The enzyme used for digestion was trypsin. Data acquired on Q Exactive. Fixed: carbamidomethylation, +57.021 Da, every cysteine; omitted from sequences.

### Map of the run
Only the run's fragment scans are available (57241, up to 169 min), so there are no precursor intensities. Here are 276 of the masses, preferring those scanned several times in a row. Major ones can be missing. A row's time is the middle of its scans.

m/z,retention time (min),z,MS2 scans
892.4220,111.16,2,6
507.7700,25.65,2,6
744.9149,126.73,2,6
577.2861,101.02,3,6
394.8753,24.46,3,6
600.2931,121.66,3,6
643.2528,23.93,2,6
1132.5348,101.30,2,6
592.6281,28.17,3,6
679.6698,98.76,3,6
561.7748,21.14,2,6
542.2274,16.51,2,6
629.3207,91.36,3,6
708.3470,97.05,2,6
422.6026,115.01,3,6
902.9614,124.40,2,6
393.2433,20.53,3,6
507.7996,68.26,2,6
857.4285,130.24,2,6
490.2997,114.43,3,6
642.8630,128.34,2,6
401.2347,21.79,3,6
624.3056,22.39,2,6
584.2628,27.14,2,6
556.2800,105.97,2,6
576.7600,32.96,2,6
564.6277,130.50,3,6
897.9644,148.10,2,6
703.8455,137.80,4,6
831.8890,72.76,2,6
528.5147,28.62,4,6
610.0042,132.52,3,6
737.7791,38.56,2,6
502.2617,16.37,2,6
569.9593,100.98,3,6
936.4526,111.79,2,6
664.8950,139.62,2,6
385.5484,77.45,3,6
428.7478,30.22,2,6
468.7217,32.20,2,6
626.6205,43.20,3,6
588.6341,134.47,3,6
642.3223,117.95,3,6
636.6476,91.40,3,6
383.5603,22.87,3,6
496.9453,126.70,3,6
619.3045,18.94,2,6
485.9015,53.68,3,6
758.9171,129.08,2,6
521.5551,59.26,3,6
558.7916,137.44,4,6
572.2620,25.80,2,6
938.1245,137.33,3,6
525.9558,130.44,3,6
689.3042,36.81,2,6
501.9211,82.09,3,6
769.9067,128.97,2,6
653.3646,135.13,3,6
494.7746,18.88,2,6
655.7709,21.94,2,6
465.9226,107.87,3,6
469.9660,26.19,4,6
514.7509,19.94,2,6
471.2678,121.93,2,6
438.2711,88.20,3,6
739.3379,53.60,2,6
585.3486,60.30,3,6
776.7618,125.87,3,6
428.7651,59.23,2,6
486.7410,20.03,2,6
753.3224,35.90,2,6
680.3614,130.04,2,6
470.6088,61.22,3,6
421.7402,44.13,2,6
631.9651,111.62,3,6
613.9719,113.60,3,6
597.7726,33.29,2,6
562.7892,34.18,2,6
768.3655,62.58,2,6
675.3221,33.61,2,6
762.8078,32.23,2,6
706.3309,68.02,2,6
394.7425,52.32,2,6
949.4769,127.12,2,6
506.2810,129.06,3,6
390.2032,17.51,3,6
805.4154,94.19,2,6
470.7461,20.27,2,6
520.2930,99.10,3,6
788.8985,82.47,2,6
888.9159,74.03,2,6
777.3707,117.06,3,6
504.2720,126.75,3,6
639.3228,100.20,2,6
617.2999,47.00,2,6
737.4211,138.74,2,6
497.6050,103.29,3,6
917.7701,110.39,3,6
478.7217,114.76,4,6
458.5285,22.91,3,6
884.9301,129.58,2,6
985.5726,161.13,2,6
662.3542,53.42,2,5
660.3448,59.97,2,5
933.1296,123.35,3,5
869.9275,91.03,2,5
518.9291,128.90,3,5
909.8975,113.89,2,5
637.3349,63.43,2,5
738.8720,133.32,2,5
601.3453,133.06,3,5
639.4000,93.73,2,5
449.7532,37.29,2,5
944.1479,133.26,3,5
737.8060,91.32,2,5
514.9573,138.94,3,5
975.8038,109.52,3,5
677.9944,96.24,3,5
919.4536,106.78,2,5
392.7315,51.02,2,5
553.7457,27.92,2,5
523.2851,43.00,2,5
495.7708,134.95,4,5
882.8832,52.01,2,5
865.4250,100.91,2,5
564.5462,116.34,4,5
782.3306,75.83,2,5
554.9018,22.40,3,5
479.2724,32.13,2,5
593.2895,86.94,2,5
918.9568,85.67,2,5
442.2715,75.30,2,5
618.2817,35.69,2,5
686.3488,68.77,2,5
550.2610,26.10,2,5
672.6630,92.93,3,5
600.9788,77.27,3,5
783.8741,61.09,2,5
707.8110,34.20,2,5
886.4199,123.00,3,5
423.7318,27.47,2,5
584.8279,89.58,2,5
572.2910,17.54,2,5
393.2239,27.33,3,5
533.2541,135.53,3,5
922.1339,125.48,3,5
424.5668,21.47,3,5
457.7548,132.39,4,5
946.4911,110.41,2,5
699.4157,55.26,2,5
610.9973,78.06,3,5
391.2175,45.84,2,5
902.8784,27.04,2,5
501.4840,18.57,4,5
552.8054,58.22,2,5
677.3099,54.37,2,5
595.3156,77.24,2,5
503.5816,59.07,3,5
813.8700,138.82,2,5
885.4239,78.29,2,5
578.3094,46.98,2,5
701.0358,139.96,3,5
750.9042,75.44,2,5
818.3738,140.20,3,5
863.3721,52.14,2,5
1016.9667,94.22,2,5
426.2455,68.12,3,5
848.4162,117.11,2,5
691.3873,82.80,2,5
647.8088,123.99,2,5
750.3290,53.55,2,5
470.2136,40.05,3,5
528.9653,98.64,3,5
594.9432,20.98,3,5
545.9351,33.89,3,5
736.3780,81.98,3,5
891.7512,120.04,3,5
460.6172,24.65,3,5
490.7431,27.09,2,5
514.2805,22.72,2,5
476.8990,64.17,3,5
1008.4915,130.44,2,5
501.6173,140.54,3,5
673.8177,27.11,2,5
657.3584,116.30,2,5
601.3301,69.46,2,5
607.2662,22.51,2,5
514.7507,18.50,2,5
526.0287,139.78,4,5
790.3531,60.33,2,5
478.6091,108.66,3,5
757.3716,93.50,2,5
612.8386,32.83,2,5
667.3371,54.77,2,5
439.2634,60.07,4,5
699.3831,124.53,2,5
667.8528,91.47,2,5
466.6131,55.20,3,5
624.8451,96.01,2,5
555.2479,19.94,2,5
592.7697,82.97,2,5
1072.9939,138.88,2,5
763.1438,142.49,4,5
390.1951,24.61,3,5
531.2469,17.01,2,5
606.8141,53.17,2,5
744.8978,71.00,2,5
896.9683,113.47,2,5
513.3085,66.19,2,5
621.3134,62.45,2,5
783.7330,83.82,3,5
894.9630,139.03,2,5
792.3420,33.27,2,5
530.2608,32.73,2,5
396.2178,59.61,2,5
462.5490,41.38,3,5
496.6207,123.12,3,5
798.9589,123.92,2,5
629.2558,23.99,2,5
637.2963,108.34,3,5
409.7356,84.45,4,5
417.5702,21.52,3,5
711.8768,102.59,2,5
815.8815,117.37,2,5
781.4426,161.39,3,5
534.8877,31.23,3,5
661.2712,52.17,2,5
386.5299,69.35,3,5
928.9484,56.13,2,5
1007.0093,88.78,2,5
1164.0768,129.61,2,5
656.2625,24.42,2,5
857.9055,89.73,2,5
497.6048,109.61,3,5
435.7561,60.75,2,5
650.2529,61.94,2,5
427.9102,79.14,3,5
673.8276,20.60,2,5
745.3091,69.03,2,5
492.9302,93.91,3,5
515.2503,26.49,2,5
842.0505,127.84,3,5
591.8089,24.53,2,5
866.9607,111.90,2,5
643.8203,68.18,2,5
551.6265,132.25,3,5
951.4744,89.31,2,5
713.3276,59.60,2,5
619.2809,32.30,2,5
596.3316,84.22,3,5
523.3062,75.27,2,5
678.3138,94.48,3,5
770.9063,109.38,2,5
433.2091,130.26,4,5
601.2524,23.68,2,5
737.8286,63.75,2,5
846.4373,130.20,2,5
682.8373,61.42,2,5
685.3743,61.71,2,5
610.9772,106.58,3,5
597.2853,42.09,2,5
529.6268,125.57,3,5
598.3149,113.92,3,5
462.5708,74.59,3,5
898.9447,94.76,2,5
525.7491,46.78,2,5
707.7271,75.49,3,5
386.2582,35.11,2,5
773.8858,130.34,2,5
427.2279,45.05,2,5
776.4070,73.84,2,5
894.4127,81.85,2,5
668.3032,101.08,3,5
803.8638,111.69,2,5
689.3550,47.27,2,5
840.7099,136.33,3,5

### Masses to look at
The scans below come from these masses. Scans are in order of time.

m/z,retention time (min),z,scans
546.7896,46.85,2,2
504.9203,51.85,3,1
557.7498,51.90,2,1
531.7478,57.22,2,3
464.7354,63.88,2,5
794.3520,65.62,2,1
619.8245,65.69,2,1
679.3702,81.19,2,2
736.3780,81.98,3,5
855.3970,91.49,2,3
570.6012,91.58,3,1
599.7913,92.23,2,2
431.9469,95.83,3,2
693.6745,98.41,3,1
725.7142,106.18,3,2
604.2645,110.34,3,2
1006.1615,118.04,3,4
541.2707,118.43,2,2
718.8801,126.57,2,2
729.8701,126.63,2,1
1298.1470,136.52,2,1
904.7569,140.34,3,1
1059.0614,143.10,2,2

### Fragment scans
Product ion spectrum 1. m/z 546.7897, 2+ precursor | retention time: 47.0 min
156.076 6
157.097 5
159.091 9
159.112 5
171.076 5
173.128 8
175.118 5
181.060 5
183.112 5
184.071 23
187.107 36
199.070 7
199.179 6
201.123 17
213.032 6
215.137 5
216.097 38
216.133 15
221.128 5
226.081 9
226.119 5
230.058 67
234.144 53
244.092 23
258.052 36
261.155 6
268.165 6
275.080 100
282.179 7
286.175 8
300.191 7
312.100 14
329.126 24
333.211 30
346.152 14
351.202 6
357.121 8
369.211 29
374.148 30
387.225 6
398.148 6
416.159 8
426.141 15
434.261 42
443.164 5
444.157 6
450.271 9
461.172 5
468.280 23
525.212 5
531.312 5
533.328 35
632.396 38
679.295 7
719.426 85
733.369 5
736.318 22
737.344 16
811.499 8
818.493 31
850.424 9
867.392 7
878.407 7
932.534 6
Assignment: CNVSVVTVSK, probability 99%
Fragment ions:
ion	m/z
internal-VS-CO	159.112
internal-VT-CO	173.128
internal-VT-H2O	183.112
internal-VS	187.107
internal-VT	201.123
y2-H2O	216.133
y2	234.144
b2-NH3	258.052
internal-VSV-H2O	268.165
b2	275.080
internal-VVT-H2O	282.179
internal-VSV	286.175
internal-VVT	300.191
y3	333.211
a3	346.152
b3-NH3	357.121
b3	374.148
internal-SVVT	387.225
y4	434.261
b4-H2O	443.164
b4-NH3	444.157
y5	533.328
y6	632.396
y7	719.426
y8	818.493
y9	932.534

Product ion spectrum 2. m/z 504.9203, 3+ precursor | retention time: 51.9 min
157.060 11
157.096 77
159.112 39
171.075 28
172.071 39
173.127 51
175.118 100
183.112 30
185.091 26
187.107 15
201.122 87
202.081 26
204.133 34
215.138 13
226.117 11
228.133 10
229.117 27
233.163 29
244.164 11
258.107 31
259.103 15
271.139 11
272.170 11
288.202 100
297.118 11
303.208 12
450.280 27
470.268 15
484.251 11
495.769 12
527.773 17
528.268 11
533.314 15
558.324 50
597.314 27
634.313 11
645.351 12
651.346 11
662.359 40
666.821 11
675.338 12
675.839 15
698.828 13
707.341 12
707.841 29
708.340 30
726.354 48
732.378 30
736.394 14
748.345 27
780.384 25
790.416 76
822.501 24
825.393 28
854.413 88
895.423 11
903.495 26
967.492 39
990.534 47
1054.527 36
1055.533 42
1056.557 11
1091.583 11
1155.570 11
Assignment: VGNSTSIQEM[Oxidation]FKR, probability 99%
Fragment ions:
ion	m/z
b2	157.096
y1	175.118
internal-GNS	259.103
b3	271.139
y2	303.208
y3	450.280
y7++	484.251
y8-CH4SO++	495.769
y8++	527.773
y4-CH4SO	533.314
y4	597.314
y5-CH4SO	662.359
y12-CH4SO++	675.338
y12-CH4SO++ isotope	675.839
y12-NH3++	698.828
y12++	707.341
y5-H2O	708.340
y5	726.354
y6-CH4SO	790.416
y6	854.413
y7-CH4SO	903.495
y7	967.492
y8-CH4SO	990.534
y8	1054.527
y8 isotope	1055.533
y9-CH4SO	1091.583
y9	1155.570

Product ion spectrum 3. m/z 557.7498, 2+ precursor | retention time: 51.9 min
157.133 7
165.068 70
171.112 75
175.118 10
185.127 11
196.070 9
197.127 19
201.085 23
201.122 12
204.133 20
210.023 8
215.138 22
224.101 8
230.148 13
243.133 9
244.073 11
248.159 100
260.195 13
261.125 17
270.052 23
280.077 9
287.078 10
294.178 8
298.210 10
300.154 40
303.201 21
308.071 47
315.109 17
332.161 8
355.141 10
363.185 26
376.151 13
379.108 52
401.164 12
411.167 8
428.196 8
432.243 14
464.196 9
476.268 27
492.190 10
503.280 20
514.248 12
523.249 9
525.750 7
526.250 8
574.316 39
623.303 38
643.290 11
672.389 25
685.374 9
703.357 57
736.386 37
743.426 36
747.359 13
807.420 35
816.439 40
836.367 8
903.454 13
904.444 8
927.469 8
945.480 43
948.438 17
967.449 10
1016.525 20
Assignment: M[Oxidation]CAIM[Oxidation]LDTK, probability 99%
Fragment ions:
ion	m/z
y2-H2O	230.148
b2-CH4SO	244.073
y2	248.159
a2	280.077
b2	308.071
b3-CH4SO	315.109
internal-AIM[Oxidation]	332.161
y3	363.185
internal-M[Oxidation]LD	376.151
b3	379.108
b4-CH4SO	428.196
a4	464.196
y4	476.268
b4	492.190
parent-CH4SO++	525.750
parent-CH4SO++ isotope	526.250
y5	623.303
y6-CH4SO	672.389
y6	736.386
y7-CH4SO	743.426
y7	807.420
y8-CH4SO	903.454
y8	967.449

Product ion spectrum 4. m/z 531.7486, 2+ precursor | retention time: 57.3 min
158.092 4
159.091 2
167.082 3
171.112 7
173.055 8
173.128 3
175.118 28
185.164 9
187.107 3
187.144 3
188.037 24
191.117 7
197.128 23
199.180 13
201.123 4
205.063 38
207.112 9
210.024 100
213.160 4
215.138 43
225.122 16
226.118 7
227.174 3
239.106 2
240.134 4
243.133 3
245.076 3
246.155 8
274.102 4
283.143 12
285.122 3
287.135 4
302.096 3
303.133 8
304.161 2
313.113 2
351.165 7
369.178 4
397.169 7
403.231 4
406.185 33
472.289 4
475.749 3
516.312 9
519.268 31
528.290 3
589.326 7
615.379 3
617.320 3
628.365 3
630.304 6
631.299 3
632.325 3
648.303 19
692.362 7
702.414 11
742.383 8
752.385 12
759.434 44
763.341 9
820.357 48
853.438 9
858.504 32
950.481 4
Assignment: ELGDELCAR, probability 98%
Fragment ions:
ion	m/z
y1-NH3	158.092
y1	175.118
a2	215.138
b2-H2O	225.122
b2	243.133
y2	246.155
internal-GDE	302.096
b4-H2O	397.169
y3	406.185
y4	519.268
y5-H2O	630.304
y6	763.341
y7	820.357

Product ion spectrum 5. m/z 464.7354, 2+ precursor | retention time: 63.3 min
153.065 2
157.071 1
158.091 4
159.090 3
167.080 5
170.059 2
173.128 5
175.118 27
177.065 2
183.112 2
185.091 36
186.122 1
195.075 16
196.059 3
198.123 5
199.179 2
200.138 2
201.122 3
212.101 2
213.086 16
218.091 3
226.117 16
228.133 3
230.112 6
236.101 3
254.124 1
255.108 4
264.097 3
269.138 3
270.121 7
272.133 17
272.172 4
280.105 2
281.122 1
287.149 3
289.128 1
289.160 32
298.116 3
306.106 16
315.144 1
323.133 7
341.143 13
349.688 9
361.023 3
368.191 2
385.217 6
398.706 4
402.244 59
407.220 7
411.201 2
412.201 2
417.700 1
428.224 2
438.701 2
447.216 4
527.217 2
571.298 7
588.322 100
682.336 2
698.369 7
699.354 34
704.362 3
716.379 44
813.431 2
Assignment: DPQWLNR, probability 99%
Fragment ions:
ion	m/z
y1-NH3	158.091
W immonium	159.090
y1	175.118
a2	185.091
b2-H2O	195.075
internal-PQ-CO	198.123
internal-LN-CO	200.138
b2	213.086
internal-PQ	226.117
internal-LN	228.133
y2-NH3	272.133
internal-QW-CO	287.149
y2	289.160
internal-QW	315.144
b3-H2O	323.133
b3	341.143
y3-NH3	385.217
y6-NH3++	398.706
y3	402.244
y6++	407.220
internal-QWL	428.224
b4	527.217
y4-NH3	571.298
y4	588.322
y5-NH3	699.354
y5	716.379
y6	813.431

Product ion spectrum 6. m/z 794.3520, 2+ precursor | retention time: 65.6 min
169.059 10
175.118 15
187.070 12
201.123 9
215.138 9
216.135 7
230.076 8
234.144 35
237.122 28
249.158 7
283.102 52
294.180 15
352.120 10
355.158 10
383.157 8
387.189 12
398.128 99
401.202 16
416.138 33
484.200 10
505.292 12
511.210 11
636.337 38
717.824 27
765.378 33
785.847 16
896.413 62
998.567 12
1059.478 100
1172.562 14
Assignment: EGNDLYMEMKE[Methyl]SK, probability 45%; alternatively EGNDLYMEMK[Methyl]ESK, probability 45%
Fragment ions, taking the likeliest candidate:
ion	m/z
b2-H2O	169.059
b2	187.070
y2-H2O	216.135
internal-ND	230.076
y2	234.144
b3-H2O	283.102
b4-H2O	398.128
b4	416.138
y4	505.292
b5-H2O	511.210
y5	636.337
y6	765.378
y7	896.413
y8	1059.478
y9	1172.562

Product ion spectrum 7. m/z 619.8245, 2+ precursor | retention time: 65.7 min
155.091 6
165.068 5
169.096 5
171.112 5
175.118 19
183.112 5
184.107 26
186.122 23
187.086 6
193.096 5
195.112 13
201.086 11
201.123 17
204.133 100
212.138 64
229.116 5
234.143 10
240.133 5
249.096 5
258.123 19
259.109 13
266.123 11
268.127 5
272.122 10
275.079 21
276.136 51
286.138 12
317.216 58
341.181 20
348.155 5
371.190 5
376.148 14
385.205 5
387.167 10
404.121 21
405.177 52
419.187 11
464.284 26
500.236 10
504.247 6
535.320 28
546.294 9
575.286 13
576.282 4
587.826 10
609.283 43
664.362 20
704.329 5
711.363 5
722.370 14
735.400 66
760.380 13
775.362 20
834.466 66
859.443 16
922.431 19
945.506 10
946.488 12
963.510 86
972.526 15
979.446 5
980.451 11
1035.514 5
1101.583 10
Assignment: MKE[Methyl]TAEAFLGK, probability 45%; alternatively MK[Methyl]ETAEAFLGK, probability 45%; alternatively something else, probability 10%
Fragment ions, taking the likeliest candidate:
ion	m/z
y2-H2O	186.122
y2	204.133
internal-AEA	272.122
y3	317.216
internal-EAF	348.155
internal-AEAF	419.187
y4	464.284
b4	504.247
y5	535.320
b5	575.286
y6	664.362
b6	704.329
y7	735.400
b7	775.362
b8	922.431
b9	1035.514

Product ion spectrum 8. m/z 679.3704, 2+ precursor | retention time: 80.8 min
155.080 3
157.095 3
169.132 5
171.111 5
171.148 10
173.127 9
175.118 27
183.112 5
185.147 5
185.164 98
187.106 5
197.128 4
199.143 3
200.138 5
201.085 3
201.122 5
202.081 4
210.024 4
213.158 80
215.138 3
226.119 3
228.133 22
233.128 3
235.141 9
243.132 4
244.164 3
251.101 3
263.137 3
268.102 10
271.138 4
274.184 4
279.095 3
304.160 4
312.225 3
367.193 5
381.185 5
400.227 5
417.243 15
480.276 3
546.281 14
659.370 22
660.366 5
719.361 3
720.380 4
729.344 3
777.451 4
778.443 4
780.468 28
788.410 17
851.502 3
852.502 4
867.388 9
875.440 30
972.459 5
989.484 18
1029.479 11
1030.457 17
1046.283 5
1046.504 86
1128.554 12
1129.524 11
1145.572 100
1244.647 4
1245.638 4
Assignment: IVVGNSELEIER, probability 99%
Fragment ions:
ion	m/z
internal-VG	157.095
internal-VV-CO	171.148
y1	175.118
a2	185.164
internal-VV	199.143
internal-NS	202.081
b2	213.158
internal-EL-CO	215.138
internal-EL	243.132
internal-VGN	271.138
y2	304.160
b3	312.225
y3	417.243
y4	546.281
y5	659.370
y6	788.410
y7	875.440
y8-NH3	972.459
y8	989.484
y9-NH3	1029.479
y9	1046.504
y10-NH3	1128.554
y10	1145.572
y11	1244.647

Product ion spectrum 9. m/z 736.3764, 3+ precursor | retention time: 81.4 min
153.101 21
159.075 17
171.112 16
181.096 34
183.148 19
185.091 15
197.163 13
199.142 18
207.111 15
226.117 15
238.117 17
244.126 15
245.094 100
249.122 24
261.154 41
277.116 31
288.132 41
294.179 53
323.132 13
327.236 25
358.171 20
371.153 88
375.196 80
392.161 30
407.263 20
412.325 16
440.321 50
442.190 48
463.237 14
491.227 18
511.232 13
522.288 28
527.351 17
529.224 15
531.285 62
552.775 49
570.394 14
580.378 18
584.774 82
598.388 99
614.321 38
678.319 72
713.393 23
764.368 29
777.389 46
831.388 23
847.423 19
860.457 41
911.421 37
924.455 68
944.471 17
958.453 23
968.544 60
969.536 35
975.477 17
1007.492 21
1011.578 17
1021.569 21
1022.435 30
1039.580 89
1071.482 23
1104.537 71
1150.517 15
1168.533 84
Assignment: KVVISAPSADAPM[Oxidation]FVM[Oxidation]GVNNK, probability 99%
Fragment ions:
ion	m/z
internal-SA	159.075
internal-PS	185.091
internal-VV	199.142
y2-NH3	244.126
internal-PM[Oxidation]	245.094
y2	261.154
b3	327.236
y3-NH3	358.171
internal-PSAD	371.153
y3	375.196
internal-PM[Oxidation]F	392.161
a4	412.325
b4	440.321
internal-PSADA	442.190
internal-PM[Oxidation]FV	491.227
b5	527.351
y5	531.285
y10-CH4SO++	552.775
a6	570.394
b6-H2O	580.378
y10++	584.774
b6	598.388
y6-CH4SO	614.321
y6	678.319
y7-CH4SO	713.393
y7	777.389
y8-CH4SO	860.457
y8	924.455
y9-CH4SO	1007.492
a11	1011.578
b11-H2O	1021.569
b11	1039.580
y9	1071.482
y10-CH4SO	1104.537
y10	1168.533

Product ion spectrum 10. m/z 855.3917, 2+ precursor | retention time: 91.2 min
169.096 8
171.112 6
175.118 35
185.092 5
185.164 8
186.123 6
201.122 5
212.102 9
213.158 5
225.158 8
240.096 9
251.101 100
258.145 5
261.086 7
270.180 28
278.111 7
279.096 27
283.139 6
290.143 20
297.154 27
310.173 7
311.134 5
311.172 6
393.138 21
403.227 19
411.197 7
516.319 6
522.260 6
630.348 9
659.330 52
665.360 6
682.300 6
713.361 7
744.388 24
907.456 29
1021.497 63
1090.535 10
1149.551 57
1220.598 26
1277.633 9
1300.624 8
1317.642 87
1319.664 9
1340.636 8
Assignment: DYNPAQNYNNLLDR, probability 90%
Fragment ions:
ion	m/z
internal-PA	169.096
y1	175.118
internal-NP	212.102
a2	251.101
b2-H2O	261.086
internal-YN	278.111
b2	279.096
internal-NPA	283.139
y2	290.143
internal-PAQ	297.154
b3	393.138
y3	403.227
internal-NPAQ	411.197
y4	516.319
y5	630.348
y11++	659.330
y6	744.388
y7	907.456
y8	1021.497
y9	1149.551
y10	1220.598
y11-NH3	1300.624
y11	1317.642

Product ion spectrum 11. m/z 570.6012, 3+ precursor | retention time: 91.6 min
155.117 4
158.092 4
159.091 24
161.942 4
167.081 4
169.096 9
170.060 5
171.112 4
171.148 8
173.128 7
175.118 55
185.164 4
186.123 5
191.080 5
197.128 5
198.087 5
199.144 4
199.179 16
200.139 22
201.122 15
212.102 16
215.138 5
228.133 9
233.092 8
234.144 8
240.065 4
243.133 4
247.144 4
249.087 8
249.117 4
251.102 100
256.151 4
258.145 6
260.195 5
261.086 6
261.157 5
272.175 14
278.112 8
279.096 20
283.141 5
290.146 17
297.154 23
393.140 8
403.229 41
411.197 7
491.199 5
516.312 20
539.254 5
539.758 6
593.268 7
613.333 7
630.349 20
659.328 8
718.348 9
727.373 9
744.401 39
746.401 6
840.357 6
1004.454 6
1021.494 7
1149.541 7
Same neutral mass as scan 10, in a different charge state and at about the same time. Shared peaks include scan 10's y1, y2, y3, y4, y5, y6, y8 and y11++.
Assignment: DYNPAQNYNNLLDR, probability 99%
Fragment ions:
ion	m/z
y1-NH3	158.092
internal-PA	169.096
y1	175.118
internal-NL-CO	200.139
internal-NP	212.102
internal-NL	228.133
a2	251.102
b2-H2O	261.086
internal-YN	278.112
b2	279.096
internal-NPA	283.141
y2	290.146
internal-PAQ	297.154
b3	393.140
y3	403.229
internal-NPAQ	411.197
y4	516.312
y5-NH3	613.333
y5	630.349
y11++	659.328
y6-NH3	727.373
y6	744.401
y8	1021.494

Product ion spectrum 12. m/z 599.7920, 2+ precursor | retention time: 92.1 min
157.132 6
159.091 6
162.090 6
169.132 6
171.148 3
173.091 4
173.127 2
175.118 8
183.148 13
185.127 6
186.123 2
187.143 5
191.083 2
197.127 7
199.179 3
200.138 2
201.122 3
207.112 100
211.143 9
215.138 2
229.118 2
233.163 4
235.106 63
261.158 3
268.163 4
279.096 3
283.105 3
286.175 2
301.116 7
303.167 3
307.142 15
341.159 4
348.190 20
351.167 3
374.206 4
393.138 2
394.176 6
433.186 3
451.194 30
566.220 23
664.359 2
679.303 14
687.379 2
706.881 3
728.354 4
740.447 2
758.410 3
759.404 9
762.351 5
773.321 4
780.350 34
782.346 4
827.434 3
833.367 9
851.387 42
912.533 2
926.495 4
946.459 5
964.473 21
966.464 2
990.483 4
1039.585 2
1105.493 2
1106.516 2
Assignment: SFLATLDGSCK, probability 99%
Fragment ions:
ion	m/z
internal-LA-CO	157.132
internal-AT	173.091
internal-LA	185.127
internal-TL-CO	187.143
internal-TL-H2O	197.127
internal-LD-CO	201.122
a2	207.112
internal-TL	215.138
internal-LD	229.118
internal-FL-CO	233.163
b2	235.106
internal-FL	261.158
internal-LAT-H2O	268.163
internal-LAT	286.175
y2	307.142
b3	348.190
y3	394.176
y4-H2O	433.186
y4	451.194
y5	566.220
y6	679.303
y7	780.350
y8	851.387
y9-H2O	946.459
y9	964.473

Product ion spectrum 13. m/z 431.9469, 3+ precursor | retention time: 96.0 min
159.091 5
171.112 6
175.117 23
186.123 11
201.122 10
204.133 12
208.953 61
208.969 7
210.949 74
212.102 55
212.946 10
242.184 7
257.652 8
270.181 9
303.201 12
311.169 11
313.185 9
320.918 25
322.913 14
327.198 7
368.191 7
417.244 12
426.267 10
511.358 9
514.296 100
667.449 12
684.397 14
Assignment: LKVGIVGLPNVGK, probability 99%
Fragment ions:
ion	m/z
y2-H2O	186.123
y2	204.133
b2	242.184
y5++	257.652
internal-VGI	270.181
y3	303.201
internal-PNV	311.169
internal-GIVG	327.198
internal-PNVG	368.191
y4	417.244
parent-NH3+++	426.267
b5	511.358
y5	514.296
b7	667.449
y7	684.397

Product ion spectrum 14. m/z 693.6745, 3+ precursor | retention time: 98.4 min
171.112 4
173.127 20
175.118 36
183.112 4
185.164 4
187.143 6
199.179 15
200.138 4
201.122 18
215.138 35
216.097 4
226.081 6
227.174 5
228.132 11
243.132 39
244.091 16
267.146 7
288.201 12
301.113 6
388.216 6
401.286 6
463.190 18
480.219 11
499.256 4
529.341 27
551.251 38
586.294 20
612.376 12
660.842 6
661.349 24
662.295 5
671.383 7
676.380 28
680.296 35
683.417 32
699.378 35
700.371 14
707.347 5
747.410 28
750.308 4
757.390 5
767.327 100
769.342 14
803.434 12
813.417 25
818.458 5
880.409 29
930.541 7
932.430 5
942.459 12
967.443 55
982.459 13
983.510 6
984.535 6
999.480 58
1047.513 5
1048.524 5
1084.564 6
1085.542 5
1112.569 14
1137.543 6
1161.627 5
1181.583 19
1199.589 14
Assignment: RVENSLNEGLSLSEAW[Dioxidation]SR, probability 90%
Fragment ions:
ion	m/z
internal-GL	171.112
internal-SL-CO	173.127
y1	175.118
internal-SL-H2O	183.112
internal-LN-CO	200.138
internal-SL	201.122
internal-EN-CO	216.097
internal-EN-H2O	226.081
internal-LN	228.132
internal-EN	244.091
internal-NEG	301.113
y3-NH3	463.190
y3	480.219
b4	499.256
y4	551.251
b5	586.294
y5-H2O	662.295
a6	671.383
y5	680.296
b6	699.378
b13++	700.371
y6-NH3	750.308
y6	767.327
b7	813.417
y7	880.409
b8	942.459
y8	967.443
b9-NH3	982.459
b9	999.480
a10	1084.564
b10	1112.569
y10	1137.543
b11-H2O	1181.583
b11	1199.589

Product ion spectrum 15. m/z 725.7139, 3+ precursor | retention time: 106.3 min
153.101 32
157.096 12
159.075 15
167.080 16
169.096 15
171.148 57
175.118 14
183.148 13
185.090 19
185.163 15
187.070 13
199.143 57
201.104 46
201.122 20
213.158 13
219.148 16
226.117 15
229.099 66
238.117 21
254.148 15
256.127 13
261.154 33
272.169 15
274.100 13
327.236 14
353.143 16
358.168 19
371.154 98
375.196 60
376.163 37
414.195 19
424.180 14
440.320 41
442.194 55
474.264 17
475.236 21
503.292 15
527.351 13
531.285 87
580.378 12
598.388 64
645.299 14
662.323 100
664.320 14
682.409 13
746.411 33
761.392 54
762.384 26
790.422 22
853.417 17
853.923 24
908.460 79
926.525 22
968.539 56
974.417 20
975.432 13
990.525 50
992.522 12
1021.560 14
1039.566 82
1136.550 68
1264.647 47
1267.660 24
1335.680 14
Against scan 9, this peptide measures about 31.99 Da lighter. The peaks in common include scan 9's b3, b4, b5, b6, b11, y2, y3 and y5. Shifted by that mass: scan 9's y10 to 1136.550.
Assignment: KVVISAPSADAPMFVMGVNNK, probability 99%
Fragment ions:
ion	m/z
internal-GV	157.096
internal-SA	159.075
internal-PS-H2O	167.080
internal-AP	169.096
internal-VV-CO	171.148
internal-PS	185.090
internal-VI-CO	185.163
internal-AD	187.070
internal-VV	199.143
internal-PM-CO	201.104
internal-IS	201.122
internal-VI	213.158
internal-PM	229.099
internal-SAP-H2O	238.117
internal-SAP	256.127
y2	261.154
internal-SAD	274.100
b3	327.236
y3-NH3	358.168
internal-PSAD	371.154
y3	375.196
internal-PMF	376.163
b4	440.320
y4	474.264
internal-PMFV	475.236
b5	527.351
y5	531.285
b6-H2O	580.378
b6	598.388
y6-NH3	645.299
y6	662.323
y7	761.392
y8	908.460
b10	968.539
b11-H2O	1021.560
b11	1039.566
y10	1136.550
b13	1267.660

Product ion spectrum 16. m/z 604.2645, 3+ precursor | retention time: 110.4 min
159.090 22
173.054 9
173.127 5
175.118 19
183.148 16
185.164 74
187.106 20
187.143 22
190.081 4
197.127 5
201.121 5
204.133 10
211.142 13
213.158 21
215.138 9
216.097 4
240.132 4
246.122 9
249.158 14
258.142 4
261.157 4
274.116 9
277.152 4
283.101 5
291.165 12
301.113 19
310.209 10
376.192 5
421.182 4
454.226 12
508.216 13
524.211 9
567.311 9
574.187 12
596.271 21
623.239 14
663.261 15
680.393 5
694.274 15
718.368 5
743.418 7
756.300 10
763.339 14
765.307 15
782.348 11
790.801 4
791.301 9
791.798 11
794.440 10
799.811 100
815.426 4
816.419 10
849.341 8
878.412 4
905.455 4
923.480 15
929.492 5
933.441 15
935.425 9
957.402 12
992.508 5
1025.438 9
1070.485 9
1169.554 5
Assignment: LVSWYDNEWGYSNR plus a sodium ion in place of a proton (+21.982 Da), site not determined, probability 90%
Fragment ions:
ion	m/z
W immonium	159.090
y1	175.118
a2	185.164
internal-VS	187.106
b2	213.158
internal-SW-CO	246.122
internal-SW	274.116
y3	376.192
y8++	524.211
y5	596.271
y10++	663.261
y11++	756.300
y6	782.348
y12-H2O++	790.801
y12-NH3++	791.301
y12-NH3++ isotope	791.798
y12++	799.811
y13++	849.341
b7	878.412

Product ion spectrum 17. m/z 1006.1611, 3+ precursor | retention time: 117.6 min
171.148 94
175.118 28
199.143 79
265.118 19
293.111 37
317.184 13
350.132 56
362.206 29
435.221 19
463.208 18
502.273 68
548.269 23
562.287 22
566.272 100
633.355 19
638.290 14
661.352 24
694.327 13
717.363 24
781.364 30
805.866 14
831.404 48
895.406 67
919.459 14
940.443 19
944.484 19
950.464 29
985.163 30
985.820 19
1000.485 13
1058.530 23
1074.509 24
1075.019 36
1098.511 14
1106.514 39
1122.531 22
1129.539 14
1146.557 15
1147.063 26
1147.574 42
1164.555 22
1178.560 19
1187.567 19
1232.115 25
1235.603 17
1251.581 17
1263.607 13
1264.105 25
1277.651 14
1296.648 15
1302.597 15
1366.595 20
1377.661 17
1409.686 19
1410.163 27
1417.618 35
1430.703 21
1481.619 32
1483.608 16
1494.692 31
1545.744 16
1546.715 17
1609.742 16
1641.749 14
Assignment: no confident match

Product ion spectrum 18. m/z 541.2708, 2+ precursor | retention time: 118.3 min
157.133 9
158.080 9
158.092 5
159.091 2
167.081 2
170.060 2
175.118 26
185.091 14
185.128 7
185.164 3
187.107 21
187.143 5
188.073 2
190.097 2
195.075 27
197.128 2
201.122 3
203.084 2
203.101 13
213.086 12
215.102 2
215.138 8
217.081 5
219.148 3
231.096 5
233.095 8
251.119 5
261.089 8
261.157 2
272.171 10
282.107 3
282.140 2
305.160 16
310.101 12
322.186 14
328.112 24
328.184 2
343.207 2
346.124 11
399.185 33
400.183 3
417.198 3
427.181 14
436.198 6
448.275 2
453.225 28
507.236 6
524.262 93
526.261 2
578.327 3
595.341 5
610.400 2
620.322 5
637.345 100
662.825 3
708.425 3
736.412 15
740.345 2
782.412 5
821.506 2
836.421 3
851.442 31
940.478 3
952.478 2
Assignment: unidentified

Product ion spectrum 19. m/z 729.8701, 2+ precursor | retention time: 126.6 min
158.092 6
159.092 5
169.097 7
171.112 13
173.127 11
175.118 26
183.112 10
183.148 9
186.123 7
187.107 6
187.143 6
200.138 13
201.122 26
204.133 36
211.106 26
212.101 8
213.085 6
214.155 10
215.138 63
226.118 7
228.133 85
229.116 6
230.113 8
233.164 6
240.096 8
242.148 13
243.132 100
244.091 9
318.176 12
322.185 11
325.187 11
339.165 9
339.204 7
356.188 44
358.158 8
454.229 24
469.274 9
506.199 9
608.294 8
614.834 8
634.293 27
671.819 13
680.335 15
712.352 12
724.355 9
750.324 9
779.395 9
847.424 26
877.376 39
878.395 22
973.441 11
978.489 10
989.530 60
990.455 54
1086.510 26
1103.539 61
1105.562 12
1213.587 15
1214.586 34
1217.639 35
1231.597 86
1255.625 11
Assignment: VQQLLQDFFNGK and a sodium ion in place of a proton (+21.982 Da), position not fixed by the fragments, probability 90%
Fragment ions:
ion	m/z
y2-H2O	186.123
y2-NH3	187.107
a2	200.138
y2	204.133
b2-NH3	211.106
internal-QL-CO	214.155
b2	228.133
internal-QL	242.148
y3	318.176
b3-NH3	339.165
b3	356.188
b4	469.274
y11-NH3++	671.819
y11++	680.335
b7	847.424
y7	877.376
y8-NH3	973.441
y8	990.455
y9-NH3	1086.510
y9	1103.539
y10-H2O	1213.587
y10-NH3	1214.586
y10	1231.597

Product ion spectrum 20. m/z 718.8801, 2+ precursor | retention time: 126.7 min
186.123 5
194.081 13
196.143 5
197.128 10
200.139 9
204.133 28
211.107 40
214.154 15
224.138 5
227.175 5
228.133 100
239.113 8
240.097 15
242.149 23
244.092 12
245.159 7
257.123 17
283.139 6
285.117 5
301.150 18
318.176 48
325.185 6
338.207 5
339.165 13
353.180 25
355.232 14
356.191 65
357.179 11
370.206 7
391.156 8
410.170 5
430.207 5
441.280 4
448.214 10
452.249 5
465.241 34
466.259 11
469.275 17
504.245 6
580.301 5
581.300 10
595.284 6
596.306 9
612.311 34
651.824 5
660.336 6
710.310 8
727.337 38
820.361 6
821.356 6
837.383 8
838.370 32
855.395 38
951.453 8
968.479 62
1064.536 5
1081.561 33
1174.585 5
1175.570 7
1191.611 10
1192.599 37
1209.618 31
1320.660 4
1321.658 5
Against scan 19, this peptide measures about 21.98 Da lighter. Recurring here: that scan's b2, b3, b4, y2 and y3. Shifted by that mass: scan 19's y7 to 855.395, y8 to 968.479, y9 to 1081.561, y10 to 1209.618.
Assignment: VQQLLQDFFNGK, probability 99%
Fragment ions:
ion	m/z
y2-H2O	186.123
a2	200.139
y2	204.133
b2-NH3	211.107
internal-QL-CO	214.154
internal-LL	227.175
b2	228.133
internal-QL	242.149
internal-QD	244.092
internal-QQ	257.123
y3-NH3	301.150
y3	318.176
b3-NH3	339.165
internal-QLL	355.232
b3	356.191
internal-QQL	370.206
internal-QDF	391.156
internal-DFF	410.170
a4	441.280
y4-NH3	448.214
b4-NH3	452.249
y4	465.241
b4	469.275
internal-LQDF	504.245
y5-NH3	595.284
y10-H2O++	596.306
y5	612.311
y11-H2O++	660.336
y6-NH3	710.310
y6	727.337
y7-H2O	837.383
y7-NH3	838.370
y7	855.395
y8-NH3	951.453
y8	968.479
y9-NH3	1064.536
y9	1081.561
y10-H2O	1191.611
y10-NH3	1192.599
y10	1209.618
y11-NH3	1320.660
y11-NH3 isotope	1321.658

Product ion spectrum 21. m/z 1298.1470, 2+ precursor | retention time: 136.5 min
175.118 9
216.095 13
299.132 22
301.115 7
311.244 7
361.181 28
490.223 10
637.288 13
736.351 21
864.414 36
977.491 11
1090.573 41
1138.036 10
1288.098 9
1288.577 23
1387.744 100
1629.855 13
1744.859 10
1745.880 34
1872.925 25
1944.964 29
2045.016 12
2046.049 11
Assignment: SQTFSTAQDNQPTVLIQVFEGER, probability 90%
Fragment ions:
ion	m/z
y1	175.118
b2	216.095
b3-H2O	299.132
y3	361.181
y4	490.223
y5	637.288
y6	736.351
y7	864.414
y8	977.491
y9	1090.573
y12	1387.744
y14	1629.855
y15	1744.859
y16	1872.925
y18	2045.016

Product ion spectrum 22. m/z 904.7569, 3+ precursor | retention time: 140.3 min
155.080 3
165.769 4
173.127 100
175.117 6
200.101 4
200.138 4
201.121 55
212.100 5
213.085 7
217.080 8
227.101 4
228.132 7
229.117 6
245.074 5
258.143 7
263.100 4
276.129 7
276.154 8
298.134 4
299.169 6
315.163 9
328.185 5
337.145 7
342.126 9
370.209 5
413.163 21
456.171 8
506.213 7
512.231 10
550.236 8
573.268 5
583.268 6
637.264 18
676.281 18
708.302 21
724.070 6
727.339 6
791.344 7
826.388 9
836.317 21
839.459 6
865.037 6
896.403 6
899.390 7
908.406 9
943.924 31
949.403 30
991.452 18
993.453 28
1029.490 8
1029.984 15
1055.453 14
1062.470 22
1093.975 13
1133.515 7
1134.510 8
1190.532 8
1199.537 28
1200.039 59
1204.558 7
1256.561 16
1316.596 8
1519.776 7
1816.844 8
Assignment: none found

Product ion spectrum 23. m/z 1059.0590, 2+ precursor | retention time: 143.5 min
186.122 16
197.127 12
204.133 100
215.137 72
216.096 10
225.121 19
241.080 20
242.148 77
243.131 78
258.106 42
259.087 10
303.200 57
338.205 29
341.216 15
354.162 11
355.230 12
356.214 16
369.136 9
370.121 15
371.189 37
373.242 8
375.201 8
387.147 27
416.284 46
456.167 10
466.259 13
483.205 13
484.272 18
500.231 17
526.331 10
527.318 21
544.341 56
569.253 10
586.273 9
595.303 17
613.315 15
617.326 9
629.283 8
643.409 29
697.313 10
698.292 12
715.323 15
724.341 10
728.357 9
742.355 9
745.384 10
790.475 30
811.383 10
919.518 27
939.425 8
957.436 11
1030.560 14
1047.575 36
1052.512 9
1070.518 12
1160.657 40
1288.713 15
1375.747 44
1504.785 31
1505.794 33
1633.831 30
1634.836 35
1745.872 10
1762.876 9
Assignment: E[Methyl]VLQETEDLM[Oxidation]E[Methyl]IVQLVGK, probability 15%; alternatively E[Methyl]VLQTEED[Methyl]LM[Oxidation]EIVQLVGK, probability 10%; alternatively E[Methyl]VLQTEEDLM[Oxidation]E[Methyl]IVQLVGK, probability 5%; alternatively E[Methyl]VLQTE[Methyl]EDLM[Oxidation]EIVQLVGK, probability 5%; alternatively something else, probability 65%
Fragment ions, taking the likeliest candidate:
ion	m/z
y2-H2O	186.122
y2	204.133
a2	215.137
b2-H2O	225.121
internal-LQ	242.148
b2	243.131
internal-QE	258.106
y3	303.200
b3-H2O	338.205
internal-VLQ	341.216
b3	356.214
internal-LQE	371.189
y4	416.284
b4-H2O	466.259
b4	484.272
y5-NH3	527.318
y5	544.341
b5-H2O	595.303
b5	613.315
y6	643.409
y13	1504.785
y13 isotope	1505.794
y14	1633.831
y14 isotope	1634.836

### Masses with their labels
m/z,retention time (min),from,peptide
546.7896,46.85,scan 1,CNVSVVTVSK
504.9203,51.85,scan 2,VGNSTSIQEM[Oxidation]FKR
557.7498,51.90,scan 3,M[Oxidation]CAIM[Oxidation]LDTK
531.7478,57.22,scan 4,ELGDELCAR
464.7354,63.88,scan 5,DPQWLNR
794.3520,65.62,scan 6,EGNDLYMEMKE[Methyl]SK (site uncertain)
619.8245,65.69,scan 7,MKE[Methyl]TAEAFLGK (site uncertain)
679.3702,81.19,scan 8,IVVGNSELEIER
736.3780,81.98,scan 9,KVVISAPSADAPM[Oxidation]FVM[Oxidation]GVNNK
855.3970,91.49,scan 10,DYNPAQNYNNLLDR
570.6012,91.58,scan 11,DYNPAQNYNNLLDR
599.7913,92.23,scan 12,SFLATLDGSCK
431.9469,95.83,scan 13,LKVGIVGLPNVGK
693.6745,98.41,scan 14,RVENSLNEGLSLSEAW[Dioxidation]SR
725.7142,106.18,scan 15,KVVISAPSADAPMFVMGVNNK
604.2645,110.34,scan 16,LVSWYDNEWGYSNR with a sodium ion in place of a proton (+21.982 Da) (unlocalised)
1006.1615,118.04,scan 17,unassigned
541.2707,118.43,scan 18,unassigned
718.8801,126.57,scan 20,VQQLLQDFFNGK
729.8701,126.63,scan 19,VQQLLQDFFNGK with a sodium ion in place of a proton (+21.982 Da); the site is not settled
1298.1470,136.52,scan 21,SQTFSTAQDNQPTVLIQVFEGER
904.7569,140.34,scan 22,unassigned
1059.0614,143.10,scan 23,E[Methyl]VLQETEDLM[Oxidation]E[Methyl]IVQLVGK (only a guess)